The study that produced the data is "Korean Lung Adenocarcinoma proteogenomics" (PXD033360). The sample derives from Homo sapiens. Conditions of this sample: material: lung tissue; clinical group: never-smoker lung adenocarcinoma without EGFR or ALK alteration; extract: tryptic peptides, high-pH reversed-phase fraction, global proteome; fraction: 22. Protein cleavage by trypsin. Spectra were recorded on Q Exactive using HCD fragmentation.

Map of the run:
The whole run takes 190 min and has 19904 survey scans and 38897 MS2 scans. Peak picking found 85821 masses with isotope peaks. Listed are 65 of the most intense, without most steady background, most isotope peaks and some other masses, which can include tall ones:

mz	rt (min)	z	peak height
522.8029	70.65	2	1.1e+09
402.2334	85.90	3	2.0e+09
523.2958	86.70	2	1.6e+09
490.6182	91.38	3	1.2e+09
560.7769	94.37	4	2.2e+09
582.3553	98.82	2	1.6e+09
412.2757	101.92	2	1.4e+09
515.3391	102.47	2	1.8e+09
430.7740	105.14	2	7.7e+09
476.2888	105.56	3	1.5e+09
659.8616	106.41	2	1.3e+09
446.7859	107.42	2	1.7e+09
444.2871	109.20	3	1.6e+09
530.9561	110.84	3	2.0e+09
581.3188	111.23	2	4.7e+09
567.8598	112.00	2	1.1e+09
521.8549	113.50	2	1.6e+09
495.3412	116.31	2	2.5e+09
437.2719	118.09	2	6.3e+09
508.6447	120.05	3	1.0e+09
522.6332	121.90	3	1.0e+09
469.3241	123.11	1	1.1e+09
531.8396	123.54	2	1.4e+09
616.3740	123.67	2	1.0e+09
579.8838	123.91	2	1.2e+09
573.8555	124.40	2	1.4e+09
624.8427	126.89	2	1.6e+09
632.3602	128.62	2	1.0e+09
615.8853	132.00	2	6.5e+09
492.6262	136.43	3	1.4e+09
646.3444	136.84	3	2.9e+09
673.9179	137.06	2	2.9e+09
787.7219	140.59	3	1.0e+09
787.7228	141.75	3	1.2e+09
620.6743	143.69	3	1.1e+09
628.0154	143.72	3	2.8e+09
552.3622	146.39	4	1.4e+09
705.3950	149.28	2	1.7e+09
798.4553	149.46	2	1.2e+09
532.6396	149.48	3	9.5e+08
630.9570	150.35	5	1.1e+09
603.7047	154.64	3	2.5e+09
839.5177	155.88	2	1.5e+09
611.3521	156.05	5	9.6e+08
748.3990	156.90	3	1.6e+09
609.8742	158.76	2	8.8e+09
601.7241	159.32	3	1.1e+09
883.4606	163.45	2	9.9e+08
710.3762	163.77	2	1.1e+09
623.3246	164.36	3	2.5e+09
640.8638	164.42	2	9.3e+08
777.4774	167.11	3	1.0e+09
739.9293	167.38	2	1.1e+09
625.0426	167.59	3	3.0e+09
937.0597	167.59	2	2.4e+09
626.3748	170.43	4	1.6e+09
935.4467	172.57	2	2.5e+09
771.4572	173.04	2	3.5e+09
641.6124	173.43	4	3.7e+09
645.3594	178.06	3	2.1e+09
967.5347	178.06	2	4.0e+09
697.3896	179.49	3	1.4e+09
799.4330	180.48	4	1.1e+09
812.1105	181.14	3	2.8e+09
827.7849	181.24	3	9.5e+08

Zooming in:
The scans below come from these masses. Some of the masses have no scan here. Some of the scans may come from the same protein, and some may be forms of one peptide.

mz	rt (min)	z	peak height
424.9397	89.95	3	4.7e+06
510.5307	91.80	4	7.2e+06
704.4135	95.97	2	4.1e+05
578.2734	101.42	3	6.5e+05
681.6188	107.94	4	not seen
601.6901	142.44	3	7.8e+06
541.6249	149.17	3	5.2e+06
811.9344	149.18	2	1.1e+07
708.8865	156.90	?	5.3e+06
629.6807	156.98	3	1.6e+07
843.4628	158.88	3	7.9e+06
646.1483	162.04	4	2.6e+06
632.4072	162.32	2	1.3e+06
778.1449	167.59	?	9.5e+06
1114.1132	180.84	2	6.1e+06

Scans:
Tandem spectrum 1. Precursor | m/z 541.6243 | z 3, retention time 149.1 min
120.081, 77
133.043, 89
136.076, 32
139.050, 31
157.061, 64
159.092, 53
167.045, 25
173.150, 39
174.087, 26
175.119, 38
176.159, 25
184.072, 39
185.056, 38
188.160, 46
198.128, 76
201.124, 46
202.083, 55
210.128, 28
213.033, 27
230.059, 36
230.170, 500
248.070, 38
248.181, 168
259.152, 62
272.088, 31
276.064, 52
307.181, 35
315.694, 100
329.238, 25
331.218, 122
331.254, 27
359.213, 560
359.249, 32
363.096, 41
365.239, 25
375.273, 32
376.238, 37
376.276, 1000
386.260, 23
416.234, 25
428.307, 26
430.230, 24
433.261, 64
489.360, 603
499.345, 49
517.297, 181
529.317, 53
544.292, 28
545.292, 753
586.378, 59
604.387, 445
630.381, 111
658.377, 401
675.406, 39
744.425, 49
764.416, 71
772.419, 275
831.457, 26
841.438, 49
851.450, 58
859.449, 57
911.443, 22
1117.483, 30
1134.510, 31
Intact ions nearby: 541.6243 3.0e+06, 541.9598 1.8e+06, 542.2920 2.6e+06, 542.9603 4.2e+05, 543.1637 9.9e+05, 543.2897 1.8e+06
Labelled peaks: 376.276 y1; 489.360 y2; 604.387 y3; 764.416 y4; 851.450 y5; 359.213 b1; 545.292 b2; 658.377 b3; 772.419 b4; 859.449 b5; 1134.510 b7; 359.249 y1-NH3; 586.378 y3-H2O; 841.438 b5-H2O; 1117.483 b7-NH3; 331.218 a1; 517.297 a2; 630.381 a3; 744.425 a4; 831.457 a5; 174.087 internal-NS-CO; 184.072 internal-NS-H2O; 202.083 internal-NS; 230.059 internal-SC[+57.0215]-H2O; 248.070 internal-SC[+57.0215]; 276.064 internal-C[+57.0215]D; 363.096 internal-SC[+57.0215]D; 133.043 Imm-C(cam); 159.092 Imm-W; 230.170 whole tag
ID: [+229.1629]-EWLNSC[+57.0215]DLK[+229.1629]
Est. probability: 99%

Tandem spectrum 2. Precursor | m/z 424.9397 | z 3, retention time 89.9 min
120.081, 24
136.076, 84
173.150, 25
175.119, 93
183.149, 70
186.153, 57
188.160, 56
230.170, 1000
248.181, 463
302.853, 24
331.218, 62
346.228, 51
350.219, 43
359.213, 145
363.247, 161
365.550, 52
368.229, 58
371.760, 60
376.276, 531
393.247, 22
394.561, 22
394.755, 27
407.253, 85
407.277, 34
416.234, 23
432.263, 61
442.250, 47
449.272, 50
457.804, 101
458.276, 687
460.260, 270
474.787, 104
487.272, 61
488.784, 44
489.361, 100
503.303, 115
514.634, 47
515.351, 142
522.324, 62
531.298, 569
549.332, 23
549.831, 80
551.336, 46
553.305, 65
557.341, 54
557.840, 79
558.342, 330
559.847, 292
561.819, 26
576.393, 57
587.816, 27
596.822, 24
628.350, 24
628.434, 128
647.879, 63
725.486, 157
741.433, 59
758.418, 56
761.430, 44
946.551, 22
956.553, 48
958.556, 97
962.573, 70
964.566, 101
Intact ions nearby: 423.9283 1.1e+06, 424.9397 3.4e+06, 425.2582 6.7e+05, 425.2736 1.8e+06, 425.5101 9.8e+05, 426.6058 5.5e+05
Labelled peaks: 376.276 y1; 371.760 y4++; 407.277 y5++; 457.804 y6++; 359.213 b1; 460.260 b2; 531.298 b3; 628.350 b4; 741.433 b5; 449.272 b6++; 515.351 y2-NH3; 628.434 y3-NH3; 725.486 y4-NH3; 363.247 y4-NH3++; 442.250 b2-H2O; 331.218 a1; 432.263 a2; 503.303 a3; 230.170 whole tag
ID: [+229.1629]-ETAPLRK[+229.1629]
Est. probability: 99%

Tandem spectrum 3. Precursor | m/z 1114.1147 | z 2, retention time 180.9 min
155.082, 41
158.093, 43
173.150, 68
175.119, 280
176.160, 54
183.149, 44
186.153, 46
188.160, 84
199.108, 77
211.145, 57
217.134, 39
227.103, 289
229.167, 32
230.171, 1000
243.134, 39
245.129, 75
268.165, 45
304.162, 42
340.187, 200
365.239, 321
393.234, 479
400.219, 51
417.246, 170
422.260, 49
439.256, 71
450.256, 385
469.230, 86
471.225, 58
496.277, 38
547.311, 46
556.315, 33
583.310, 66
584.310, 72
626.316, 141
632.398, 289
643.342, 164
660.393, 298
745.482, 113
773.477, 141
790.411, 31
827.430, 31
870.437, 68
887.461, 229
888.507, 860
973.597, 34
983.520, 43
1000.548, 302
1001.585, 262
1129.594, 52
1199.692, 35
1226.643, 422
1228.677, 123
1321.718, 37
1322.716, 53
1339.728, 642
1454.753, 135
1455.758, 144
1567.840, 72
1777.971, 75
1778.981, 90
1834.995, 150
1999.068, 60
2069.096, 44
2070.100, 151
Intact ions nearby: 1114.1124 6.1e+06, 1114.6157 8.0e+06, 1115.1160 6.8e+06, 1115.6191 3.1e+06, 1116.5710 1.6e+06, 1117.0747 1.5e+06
Labelled peaks: 175.119 y1; 304.162 y2; 417.246 y3; 643.342 y5; 790.411 y6; 887.461 y7; 1000.548 y8; 1129.594 y9; 1226.643 y10; 1339.728 y11; 1454.753 y12; 1567.840 y13; 1777.971 y15; 1834.995 y16; 393.234 b1; 450.256 b2; 547.311 b3; 660.393 b4; 773.477 b5; 888.507 b6; 1001.585 b7; 158.093 y1-NH3; 400.219 y3-NH3; 626.316 y5-NH3; 870.437 y7-NH3; 983.520 y8-NH3; 1321.718 y11-H2O; 365.239 a1; 422.260 a2; 632.398 a4; 745.482 a5; 973.597 a7; 155.082 internal-GP; 183.149 internal-PL-CO; 199.108 internal-PE-CO; 211.145 internal-PL; 217.134 internal-PF-CO; 227.103 internal-PE; 243.134 internal-EL; 245.129 internal-PF; 268.165 internal-GPL; 340.187 internal-LPE; 439.256 internal-PLLD; 469.230 internal-PELE; 471.225 internal-PFPE; 584.310 internal-PELPF; 230.171 whole tag; 1322.716 y11-H2O isotope; 1455.758 y12 isotope; 1778.981 y15 isotope
ID: [+229.1629]-YGPLLDLPELPFPELER
Est. probability: 99%

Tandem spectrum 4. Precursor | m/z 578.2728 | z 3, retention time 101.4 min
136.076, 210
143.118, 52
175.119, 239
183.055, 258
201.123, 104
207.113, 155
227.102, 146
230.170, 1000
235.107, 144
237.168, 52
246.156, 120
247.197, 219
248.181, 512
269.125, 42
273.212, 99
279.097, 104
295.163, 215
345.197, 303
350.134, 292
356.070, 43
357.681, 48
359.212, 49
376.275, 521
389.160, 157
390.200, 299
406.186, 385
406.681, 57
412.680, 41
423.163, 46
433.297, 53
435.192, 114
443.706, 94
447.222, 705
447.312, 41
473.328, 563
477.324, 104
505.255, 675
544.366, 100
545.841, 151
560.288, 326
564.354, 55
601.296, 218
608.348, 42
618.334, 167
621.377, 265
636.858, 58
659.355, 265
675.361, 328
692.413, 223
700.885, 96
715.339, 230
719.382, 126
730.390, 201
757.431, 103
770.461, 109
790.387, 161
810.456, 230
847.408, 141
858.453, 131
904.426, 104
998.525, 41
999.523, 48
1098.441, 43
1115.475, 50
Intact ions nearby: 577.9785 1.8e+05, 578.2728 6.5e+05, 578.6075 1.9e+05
Labelled peaks: 175.119 y1; 246.156 y2; 406.186 y3; 505.255 y4; 618.334 y5; 675.361 y6; 790.387 y7; 847.408 y8; 904.426 y9; 390.200 b1; 447.222 b2; 601.296 b4; 715.339 b5; 1115.475 b10; 389.160 y3-NH3; 1098.441 b10-NH3; 269.125 internal-PGN; 230.170 whole tag
ID: [+229.1629]-C[+57.0215]GPGNNGGDGLVC[+57.0215]AR
Est. probability: 99%

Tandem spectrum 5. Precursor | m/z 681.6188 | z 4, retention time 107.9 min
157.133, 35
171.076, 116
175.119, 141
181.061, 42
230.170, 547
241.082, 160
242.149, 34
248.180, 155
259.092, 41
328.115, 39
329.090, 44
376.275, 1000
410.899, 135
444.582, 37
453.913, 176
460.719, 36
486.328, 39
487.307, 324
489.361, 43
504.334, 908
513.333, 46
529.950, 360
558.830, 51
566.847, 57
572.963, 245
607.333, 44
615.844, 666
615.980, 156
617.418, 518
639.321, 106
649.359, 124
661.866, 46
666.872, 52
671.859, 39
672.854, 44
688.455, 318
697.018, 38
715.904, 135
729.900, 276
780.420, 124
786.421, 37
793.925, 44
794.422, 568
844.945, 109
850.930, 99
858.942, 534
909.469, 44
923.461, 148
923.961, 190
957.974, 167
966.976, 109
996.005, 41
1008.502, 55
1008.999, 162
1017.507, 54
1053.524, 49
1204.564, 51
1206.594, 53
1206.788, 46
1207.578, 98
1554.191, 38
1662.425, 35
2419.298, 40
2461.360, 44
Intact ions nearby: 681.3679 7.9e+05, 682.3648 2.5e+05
Labelled peaks: 376.275 y1; 504.334 y2; 617.418 y3; 688.455 y4; 615.844 b7++; 410.899 b7+++; 453.913 b8+++; 729.900 b9++; 794.422 b10++; 529.950 b10+++; 858.942 b11++; 572.963 b11+++; 923.461 b12++; 615.980 b12+++; 966.976 b13++; 1017.507 b14++; 487.307 y2-NH3; 607.333 b7-NH3++; 671.859 b8-NH3++; 957.974 b13-H2O++; 1008.502 b14-H2O++; 1008.999 b14-NH3++; 241.082 internal-EE-H2O; 242.149 internal-LQ; 259.092 internal-EE; 230.170 whole tag; 923.961 b12++ isotope
ID: [+229.1629]-K[+229.1629]RGEGEDEVEEESTALQK[+229.1629] via the M+2 peak
Est. probability: 99%

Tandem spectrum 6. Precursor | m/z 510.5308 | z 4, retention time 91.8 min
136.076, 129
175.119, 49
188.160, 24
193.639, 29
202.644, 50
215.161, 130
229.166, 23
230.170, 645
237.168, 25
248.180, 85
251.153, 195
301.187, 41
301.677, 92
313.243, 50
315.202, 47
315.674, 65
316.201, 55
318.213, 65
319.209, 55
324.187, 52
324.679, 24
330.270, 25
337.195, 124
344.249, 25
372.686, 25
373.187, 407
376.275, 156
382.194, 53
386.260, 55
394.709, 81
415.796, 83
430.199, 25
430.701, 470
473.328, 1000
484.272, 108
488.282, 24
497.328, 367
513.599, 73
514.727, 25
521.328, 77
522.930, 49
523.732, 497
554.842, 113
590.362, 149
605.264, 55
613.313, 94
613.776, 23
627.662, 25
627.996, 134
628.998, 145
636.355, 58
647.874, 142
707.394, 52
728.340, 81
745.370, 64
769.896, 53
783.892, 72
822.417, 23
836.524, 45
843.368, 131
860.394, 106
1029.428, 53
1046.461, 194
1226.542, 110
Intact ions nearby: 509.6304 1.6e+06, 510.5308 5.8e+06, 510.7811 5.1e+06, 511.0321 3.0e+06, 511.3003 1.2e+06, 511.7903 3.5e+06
Labelled peaks: 376.275 y1; 473.328 y2; 237.168 y2++; 415.796 y3++; 497.328 y4++; 554.842 y5++; 590.362 y6++; 647.874 y7++; 193.639 b1++; 251.153 b2++; 315.674 b3++; 745.370 b4; 373.187 b4++; 860.394 b5; 430.701 b5++; 1046.461 b7; 523.732 b7++; 605.264 b8++; 783.892 b9++; 522.930 b9+++; 484.272 b2-NH3; 613.313 b3-NH3; 728.340 b4-NH3; 843.368 b5-NH3; 1029.428 b7-NH3; 514.727 b7-H2O++; 521.328 internal-YK[+229.1629]; 636.355 internal-DYK[+229.1629]; 707.394 internal-ADYK[+229.1629]; 136.076 Imm-Y; 230.170 whole tag
ID: [+229.1629]-RDEDDADYK[+229.1629]PK[+229.1629]
Est. probability: 99%

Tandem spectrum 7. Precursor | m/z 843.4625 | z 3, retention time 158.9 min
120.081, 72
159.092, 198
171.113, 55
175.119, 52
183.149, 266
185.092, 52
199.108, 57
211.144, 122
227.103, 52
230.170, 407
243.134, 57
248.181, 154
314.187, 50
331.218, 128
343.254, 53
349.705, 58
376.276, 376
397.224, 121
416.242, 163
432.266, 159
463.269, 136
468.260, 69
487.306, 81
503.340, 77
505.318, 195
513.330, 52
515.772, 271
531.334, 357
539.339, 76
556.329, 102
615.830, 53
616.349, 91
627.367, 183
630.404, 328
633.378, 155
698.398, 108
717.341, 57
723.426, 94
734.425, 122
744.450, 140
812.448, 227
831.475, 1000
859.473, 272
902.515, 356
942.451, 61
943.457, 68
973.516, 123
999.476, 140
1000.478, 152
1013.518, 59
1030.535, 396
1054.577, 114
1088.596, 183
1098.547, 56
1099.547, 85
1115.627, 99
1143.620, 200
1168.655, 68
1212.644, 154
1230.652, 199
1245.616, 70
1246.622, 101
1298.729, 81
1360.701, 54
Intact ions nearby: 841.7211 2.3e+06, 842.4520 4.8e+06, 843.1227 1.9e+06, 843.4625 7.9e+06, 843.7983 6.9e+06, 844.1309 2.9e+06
Labelled peaks: 376.276 y1; 505.318 y2; 633.378 y3; 734.425 y4; 831.475 y5; 416.242 y5++; 902.515 y6; 1088.596 y7; 1298.729 y9; 331.218 b1; 432.266 b2; 531.334 b3; 630.404 b4; 744.450 b5; 859.473 b6; 973.516 b7; 1030.535 b8; 1143.620 b9; 1230.652 b10; 487.306 y2-H2O; 616.349 y3-NH3; 1013.518 b8-NH3; 1212.644 b10-H2O; 503.340 a3; 1115.627 a9; 171.113 internal-GL; 183.149 internal-PI-CO; 185.092 internal-SP; 199.108 internal-PT; 211.144 internal-PI; 397.224 internal-PIW; 468.260 internal-PIWA; 159.092 Imm-W; 230.170 whole tag
ID: [+229.1629]-TTVVNDNGLSPIWAPTQEK[+229.1629]
Est. probability: 99%

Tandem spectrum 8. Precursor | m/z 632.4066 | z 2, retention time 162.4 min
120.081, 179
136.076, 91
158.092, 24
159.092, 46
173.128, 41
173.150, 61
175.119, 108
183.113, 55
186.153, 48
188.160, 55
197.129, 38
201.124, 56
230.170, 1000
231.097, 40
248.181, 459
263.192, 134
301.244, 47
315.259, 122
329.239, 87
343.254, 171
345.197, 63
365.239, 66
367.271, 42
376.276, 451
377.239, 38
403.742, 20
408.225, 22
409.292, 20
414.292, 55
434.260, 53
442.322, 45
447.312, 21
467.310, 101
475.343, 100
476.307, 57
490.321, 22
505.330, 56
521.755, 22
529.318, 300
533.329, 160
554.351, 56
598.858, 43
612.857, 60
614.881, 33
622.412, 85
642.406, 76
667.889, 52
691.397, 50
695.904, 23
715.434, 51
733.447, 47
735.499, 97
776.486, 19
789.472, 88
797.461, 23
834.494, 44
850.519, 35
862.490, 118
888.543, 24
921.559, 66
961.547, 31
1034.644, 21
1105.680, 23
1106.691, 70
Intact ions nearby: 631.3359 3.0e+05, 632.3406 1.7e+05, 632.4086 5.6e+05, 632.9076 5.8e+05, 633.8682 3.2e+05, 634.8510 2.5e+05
Labelled peaks: 376.276 y1; 475.343 y2; 622.412 y3; 735.499 y4; 850.519 y5; 921.559 y6; 343.254 b1; 414.292 b2; 529.318 b3; 642.406 b4; 789.472 b5; 888.543 b6; 315.259 a1; 120.081 Imm-F; 230.170 whole tag
ID: [+229.1629]-IADIFVK[+229.1629]
Est. probability: 99%

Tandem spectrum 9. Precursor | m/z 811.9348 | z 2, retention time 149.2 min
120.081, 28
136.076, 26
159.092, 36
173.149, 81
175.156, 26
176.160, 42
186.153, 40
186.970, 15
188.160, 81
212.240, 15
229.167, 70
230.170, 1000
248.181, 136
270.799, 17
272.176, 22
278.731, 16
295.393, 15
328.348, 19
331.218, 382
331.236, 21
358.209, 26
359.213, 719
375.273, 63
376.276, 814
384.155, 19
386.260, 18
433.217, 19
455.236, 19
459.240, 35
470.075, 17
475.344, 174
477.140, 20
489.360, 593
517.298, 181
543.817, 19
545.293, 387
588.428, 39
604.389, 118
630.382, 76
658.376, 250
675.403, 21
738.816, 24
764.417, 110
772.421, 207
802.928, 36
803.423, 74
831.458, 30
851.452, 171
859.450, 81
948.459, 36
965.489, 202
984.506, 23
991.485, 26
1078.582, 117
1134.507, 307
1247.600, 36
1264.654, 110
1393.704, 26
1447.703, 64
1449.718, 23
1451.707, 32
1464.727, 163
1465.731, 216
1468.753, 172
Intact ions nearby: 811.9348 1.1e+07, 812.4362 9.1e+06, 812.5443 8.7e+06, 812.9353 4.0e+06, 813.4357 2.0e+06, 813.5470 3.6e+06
Same neutral mass as scan 1, at another charge and at about the same time. The peaks in common include that scan's b4, b5, b7, y1, y2, y3, y4 and y5.
Labelled peaks: 376.276 y1; 489.360 y2; 604.389 y3; 764.417 y4; 851.452 y5; 965.489 y6; 1078.582 y7; 1264.654 y8; 359.213 b1; 545.293 b2; 658.376 b3; 772.421 b4; 859.450 b5; 1134.507 b7; 1247.600 b8; 948.459 y6-NH3; 331.218 a1; 517.298 a2; 630.382 a3; 831.458 a5; 802.928 parent-H2O++; 803.423 parent-NH3++; 477.140 internal-NSC[+57.0215]D; 159.092 Imm-W; 230.170 whole tag
ID: [+229.1629]-EWLNSC[+57.0215]DLK[+229.1629]
Est. probability: 99%

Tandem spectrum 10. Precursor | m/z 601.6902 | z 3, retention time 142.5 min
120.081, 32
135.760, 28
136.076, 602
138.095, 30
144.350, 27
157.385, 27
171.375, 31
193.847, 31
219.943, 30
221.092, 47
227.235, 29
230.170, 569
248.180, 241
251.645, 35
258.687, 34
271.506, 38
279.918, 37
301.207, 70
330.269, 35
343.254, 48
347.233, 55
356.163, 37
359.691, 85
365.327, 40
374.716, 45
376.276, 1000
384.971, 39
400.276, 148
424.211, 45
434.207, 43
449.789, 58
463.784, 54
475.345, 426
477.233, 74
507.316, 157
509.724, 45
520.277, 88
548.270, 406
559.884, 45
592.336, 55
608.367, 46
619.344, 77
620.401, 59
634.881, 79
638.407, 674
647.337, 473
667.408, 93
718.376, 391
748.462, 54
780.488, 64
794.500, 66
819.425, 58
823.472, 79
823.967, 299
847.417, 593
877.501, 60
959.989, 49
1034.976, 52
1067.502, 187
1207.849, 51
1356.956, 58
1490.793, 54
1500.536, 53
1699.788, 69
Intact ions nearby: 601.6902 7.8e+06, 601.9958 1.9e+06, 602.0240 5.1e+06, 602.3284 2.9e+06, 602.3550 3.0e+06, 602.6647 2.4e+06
Labelled peaks: 376.276 y1; 507.316 y2; 620.401 y3; 748.462 y4; 877.501 y5; 301.207 b1; 400.276 b2; 463.784 b6++; 592.336 b8++; 667.408 b4-NH3; 780.488 b5-NH3; 230.170 whole tag
ID: [+229.1629]-AVQRLEEQLMK[+229.1629]
Est. probability: 99%
Apparently also in the isolation window: [+229.1629]-SC[+57.0215]AVAEYGVYVK[+229.1629], charge 3, m/z 602.00; its peaks: 475.345 y2; 477.233 b2; 548.270 b3; 638.407 y3; 647.337 b4; 718.376 b5; 794.500 y5; 847.417 b6; 1067.502 b8

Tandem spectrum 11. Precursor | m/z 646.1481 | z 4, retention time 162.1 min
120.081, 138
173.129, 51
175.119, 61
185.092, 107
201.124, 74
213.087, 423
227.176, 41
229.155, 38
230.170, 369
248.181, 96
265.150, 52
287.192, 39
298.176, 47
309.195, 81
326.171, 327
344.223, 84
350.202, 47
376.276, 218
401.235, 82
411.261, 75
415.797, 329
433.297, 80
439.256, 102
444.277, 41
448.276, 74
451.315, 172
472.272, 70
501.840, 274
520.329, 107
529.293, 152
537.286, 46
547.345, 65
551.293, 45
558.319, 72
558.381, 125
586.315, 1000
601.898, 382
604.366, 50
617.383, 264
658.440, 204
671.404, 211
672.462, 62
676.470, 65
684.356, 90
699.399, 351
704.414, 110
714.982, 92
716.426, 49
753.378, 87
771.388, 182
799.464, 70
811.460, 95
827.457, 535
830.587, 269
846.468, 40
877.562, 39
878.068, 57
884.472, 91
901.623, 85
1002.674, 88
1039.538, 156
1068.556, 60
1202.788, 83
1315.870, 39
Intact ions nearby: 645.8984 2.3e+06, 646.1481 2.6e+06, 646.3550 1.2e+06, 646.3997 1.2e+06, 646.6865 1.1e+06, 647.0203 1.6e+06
Labelled peaks: 376.276 y1; 830.587 y3; 415.797 y3++; 901.623 y4; 451.315 y4++; 1002.674 y5; 501.840 y5++; 558.381 y6++; 1202.788 y7; 601.898 y7++; 1315.870 y8; 658.440 y8++; 714.982 y9++; 877.562 y12++; 287.192 b1; 401.235 b2; 472.272 b3; 529.293 b4; 586.315 b5; 699.399 b6; 827.457 b7; 1039.538 b9; 444.277 a3; 558.319 a5; 671.404 a6; 799.464 a7; 173.129 internal-IS-CO; 185.092 internal-PD-CO; 201.124 internal-IS; 213.087 internal-PD; 227.176 internal-LL; 326.171 internal-PDL; 439.256 internal-PDLL; 230.170 whole tag; 878.068 y12++ isotope
ID: [+229.1629]-GNAGGIQPDLLISLTAPK[+229.1629]K[+229.1629] via the M+1 peak
Est. probability: 99%

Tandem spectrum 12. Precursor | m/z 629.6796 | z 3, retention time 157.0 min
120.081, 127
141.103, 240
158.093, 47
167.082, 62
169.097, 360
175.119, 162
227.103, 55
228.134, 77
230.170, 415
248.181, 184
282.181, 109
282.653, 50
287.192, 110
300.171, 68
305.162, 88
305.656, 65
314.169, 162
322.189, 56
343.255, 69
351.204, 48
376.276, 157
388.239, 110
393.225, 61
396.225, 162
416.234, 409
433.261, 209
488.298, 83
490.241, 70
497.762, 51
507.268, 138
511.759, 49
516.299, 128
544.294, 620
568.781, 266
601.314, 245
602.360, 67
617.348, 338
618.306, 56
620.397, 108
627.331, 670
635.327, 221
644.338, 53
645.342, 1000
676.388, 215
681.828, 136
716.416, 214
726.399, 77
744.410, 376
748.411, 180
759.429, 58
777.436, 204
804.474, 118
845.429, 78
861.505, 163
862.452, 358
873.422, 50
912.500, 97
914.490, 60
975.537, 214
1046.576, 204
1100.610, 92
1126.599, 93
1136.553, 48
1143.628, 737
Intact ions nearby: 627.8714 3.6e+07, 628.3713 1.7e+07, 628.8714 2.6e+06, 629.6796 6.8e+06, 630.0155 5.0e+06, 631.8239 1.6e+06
Labelled peaks: 175.119 y1; 322.189 y2; 393.225 y3; 507.268 y4; 635.327 y5; 748.411 y6; 862.452 y7; 975.537 y8; 1046.576 y9; 1143.628 y10; 287.192 b1; 416.234 b2; 544.294 b3; 645.342 b4; 744.410 b5; 912.500 b7; 158.093 y1-NH3; 305.162 y2-NH3; 490.241 y4-NH3; 618.306 y5-NH3; 845.429 y7-NH3; 1126.599 y10-NH3; 627.331 b4-H2O; 726.399 b5-H2O; 388.239 a2; 516.299 a3; 617.348 a4; 716.416 a5; 141.103 internal-PA-CO; 169.097 internal-PA; 228.134 internal-LN; 282.181 internal-PAL; 396.225 internal-PALN; 120.081 Imm-F; 230.170 whole tag
ID: [+229.1629]-GEQTVPALNLQNAFR
Est. probability: 99%

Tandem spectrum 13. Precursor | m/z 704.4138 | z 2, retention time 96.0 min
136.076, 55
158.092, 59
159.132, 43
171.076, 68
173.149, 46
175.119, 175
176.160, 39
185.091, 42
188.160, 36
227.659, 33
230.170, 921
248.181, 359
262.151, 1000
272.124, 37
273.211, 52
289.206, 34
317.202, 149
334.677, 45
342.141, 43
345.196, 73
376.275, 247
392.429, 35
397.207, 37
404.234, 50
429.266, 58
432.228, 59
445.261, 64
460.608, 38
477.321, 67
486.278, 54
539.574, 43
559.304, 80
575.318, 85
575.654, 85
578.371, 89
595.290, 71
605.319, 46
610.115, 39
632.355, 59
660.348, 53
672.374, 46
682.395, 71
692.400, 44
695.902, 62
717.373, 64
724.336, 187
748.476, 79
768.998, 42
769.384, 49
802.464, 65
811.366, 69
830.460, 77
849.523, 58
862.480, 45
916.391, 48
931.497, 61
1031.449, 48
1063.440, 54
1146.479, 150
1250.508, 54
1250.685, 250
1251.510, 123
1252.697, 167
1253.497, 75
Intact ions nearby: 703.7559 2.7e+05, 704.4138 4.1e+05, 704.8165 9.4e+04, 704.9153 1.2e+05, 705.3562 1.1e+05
Labelled peaks: 376.275 y1; 477.321 y2; 578.371 y3; 748.476 y5; 849.523 y6; 317.202 b1; 445.261 b2; 559.304 b3; 660.348 b4; 717.373 b5; 830.460 b6; 931.497 b7; 289.206 a1; 632.355 a4; 802.464 a6; 695.902 parent-NH3++; 230.170 whole tag
ID: [+229.1629]-SQNTGLTTK[+229.1629]
Est. probability: 99%

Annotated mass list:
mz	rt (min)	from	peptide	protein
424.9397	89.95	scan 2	[+229.1629]-ETAPLRK[+229.1629]	RSF1
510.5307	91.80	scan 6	[+229.1629]-RDEDDADYK[+229.1629]PK[+229.1629]	TOP1
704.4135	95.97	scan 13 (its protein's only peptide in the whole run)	[+229.1629]-SQNTGLTTK[+229.1629]	SENP6 (rests on one peptide)
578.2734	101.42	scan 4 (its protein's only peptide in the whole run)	[+229.1629]-C[+57.0215]GPGNNGGDGLVC[+57.0215]AR	NAXE (rests on one peptide)
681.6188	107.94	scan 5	[+229.1629]-K[+229.1629]RGEGEDEVEEESTALQK[+229.1629] via the M+2 peak	RSF1
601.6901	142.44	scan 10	[+229.1629]-AVQRLEEQLMK[+229.1629]	TOP1
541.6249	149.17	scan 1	[+229.1629]-EWLNSC[+57.0215]DLK[+229.1629]	SUPT16H
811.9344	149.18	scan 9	[+229.1629]-EWLNSC[+57.0215]DLK[+229.1629]	SUPT16H
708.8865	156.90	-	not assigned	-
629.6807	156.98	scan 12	[+229.1629]-GEQTVPALNLQNAFR	SUPT16H
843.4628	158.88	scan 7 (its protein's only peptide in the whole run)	[+229.1629]-TTVVNDNGLSPIWAPTQEK[+229.1629]	PLCG2 (rests on one peptide)
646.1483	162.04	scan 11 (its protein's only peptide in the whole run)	[+229.1629]-GNAGGIQPDLLISLTAPK[+229.1629]K[+229.1629] via the M+1 peak	NAXE (rests on one peptide)
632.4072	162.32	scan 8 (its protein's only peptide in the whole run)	[+229.1629]-IADIFVK[+229.1629]	FGD6 (rests on one peptide)
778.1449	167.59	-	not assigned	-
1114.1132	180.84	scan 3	[+229.1629]-YGPLLDLPELPFPELER	RSF1

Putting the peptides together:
- Scans 1, 9 and 12: 2 peptides of FACT complex subunit SPT16 (SUPT16H, Q9Y5B9). These scans cover residues 609-623 and 884-892 of its 1047 residues.
- Scans 2, 3 and 5: 3 peptides of Remodeling and spacing factor 1 (RSF1, Q96T23). These scans cover residues 33-49, 505-511 and 799-816 of its 1441 residues.
- Scans 4 and 11: 2 peptides of NAD(P)H-hydrate epimerase (NAXE, Q8NCW5). These scans cover residues 115-129 and 228-246 of its 288 residues.
- Scans 6 and 10: 2 peptides of DNA topoisomerase 1 (TOP1, P11387). These scans cover residues 140-150 and 690-700 of its 765 residues.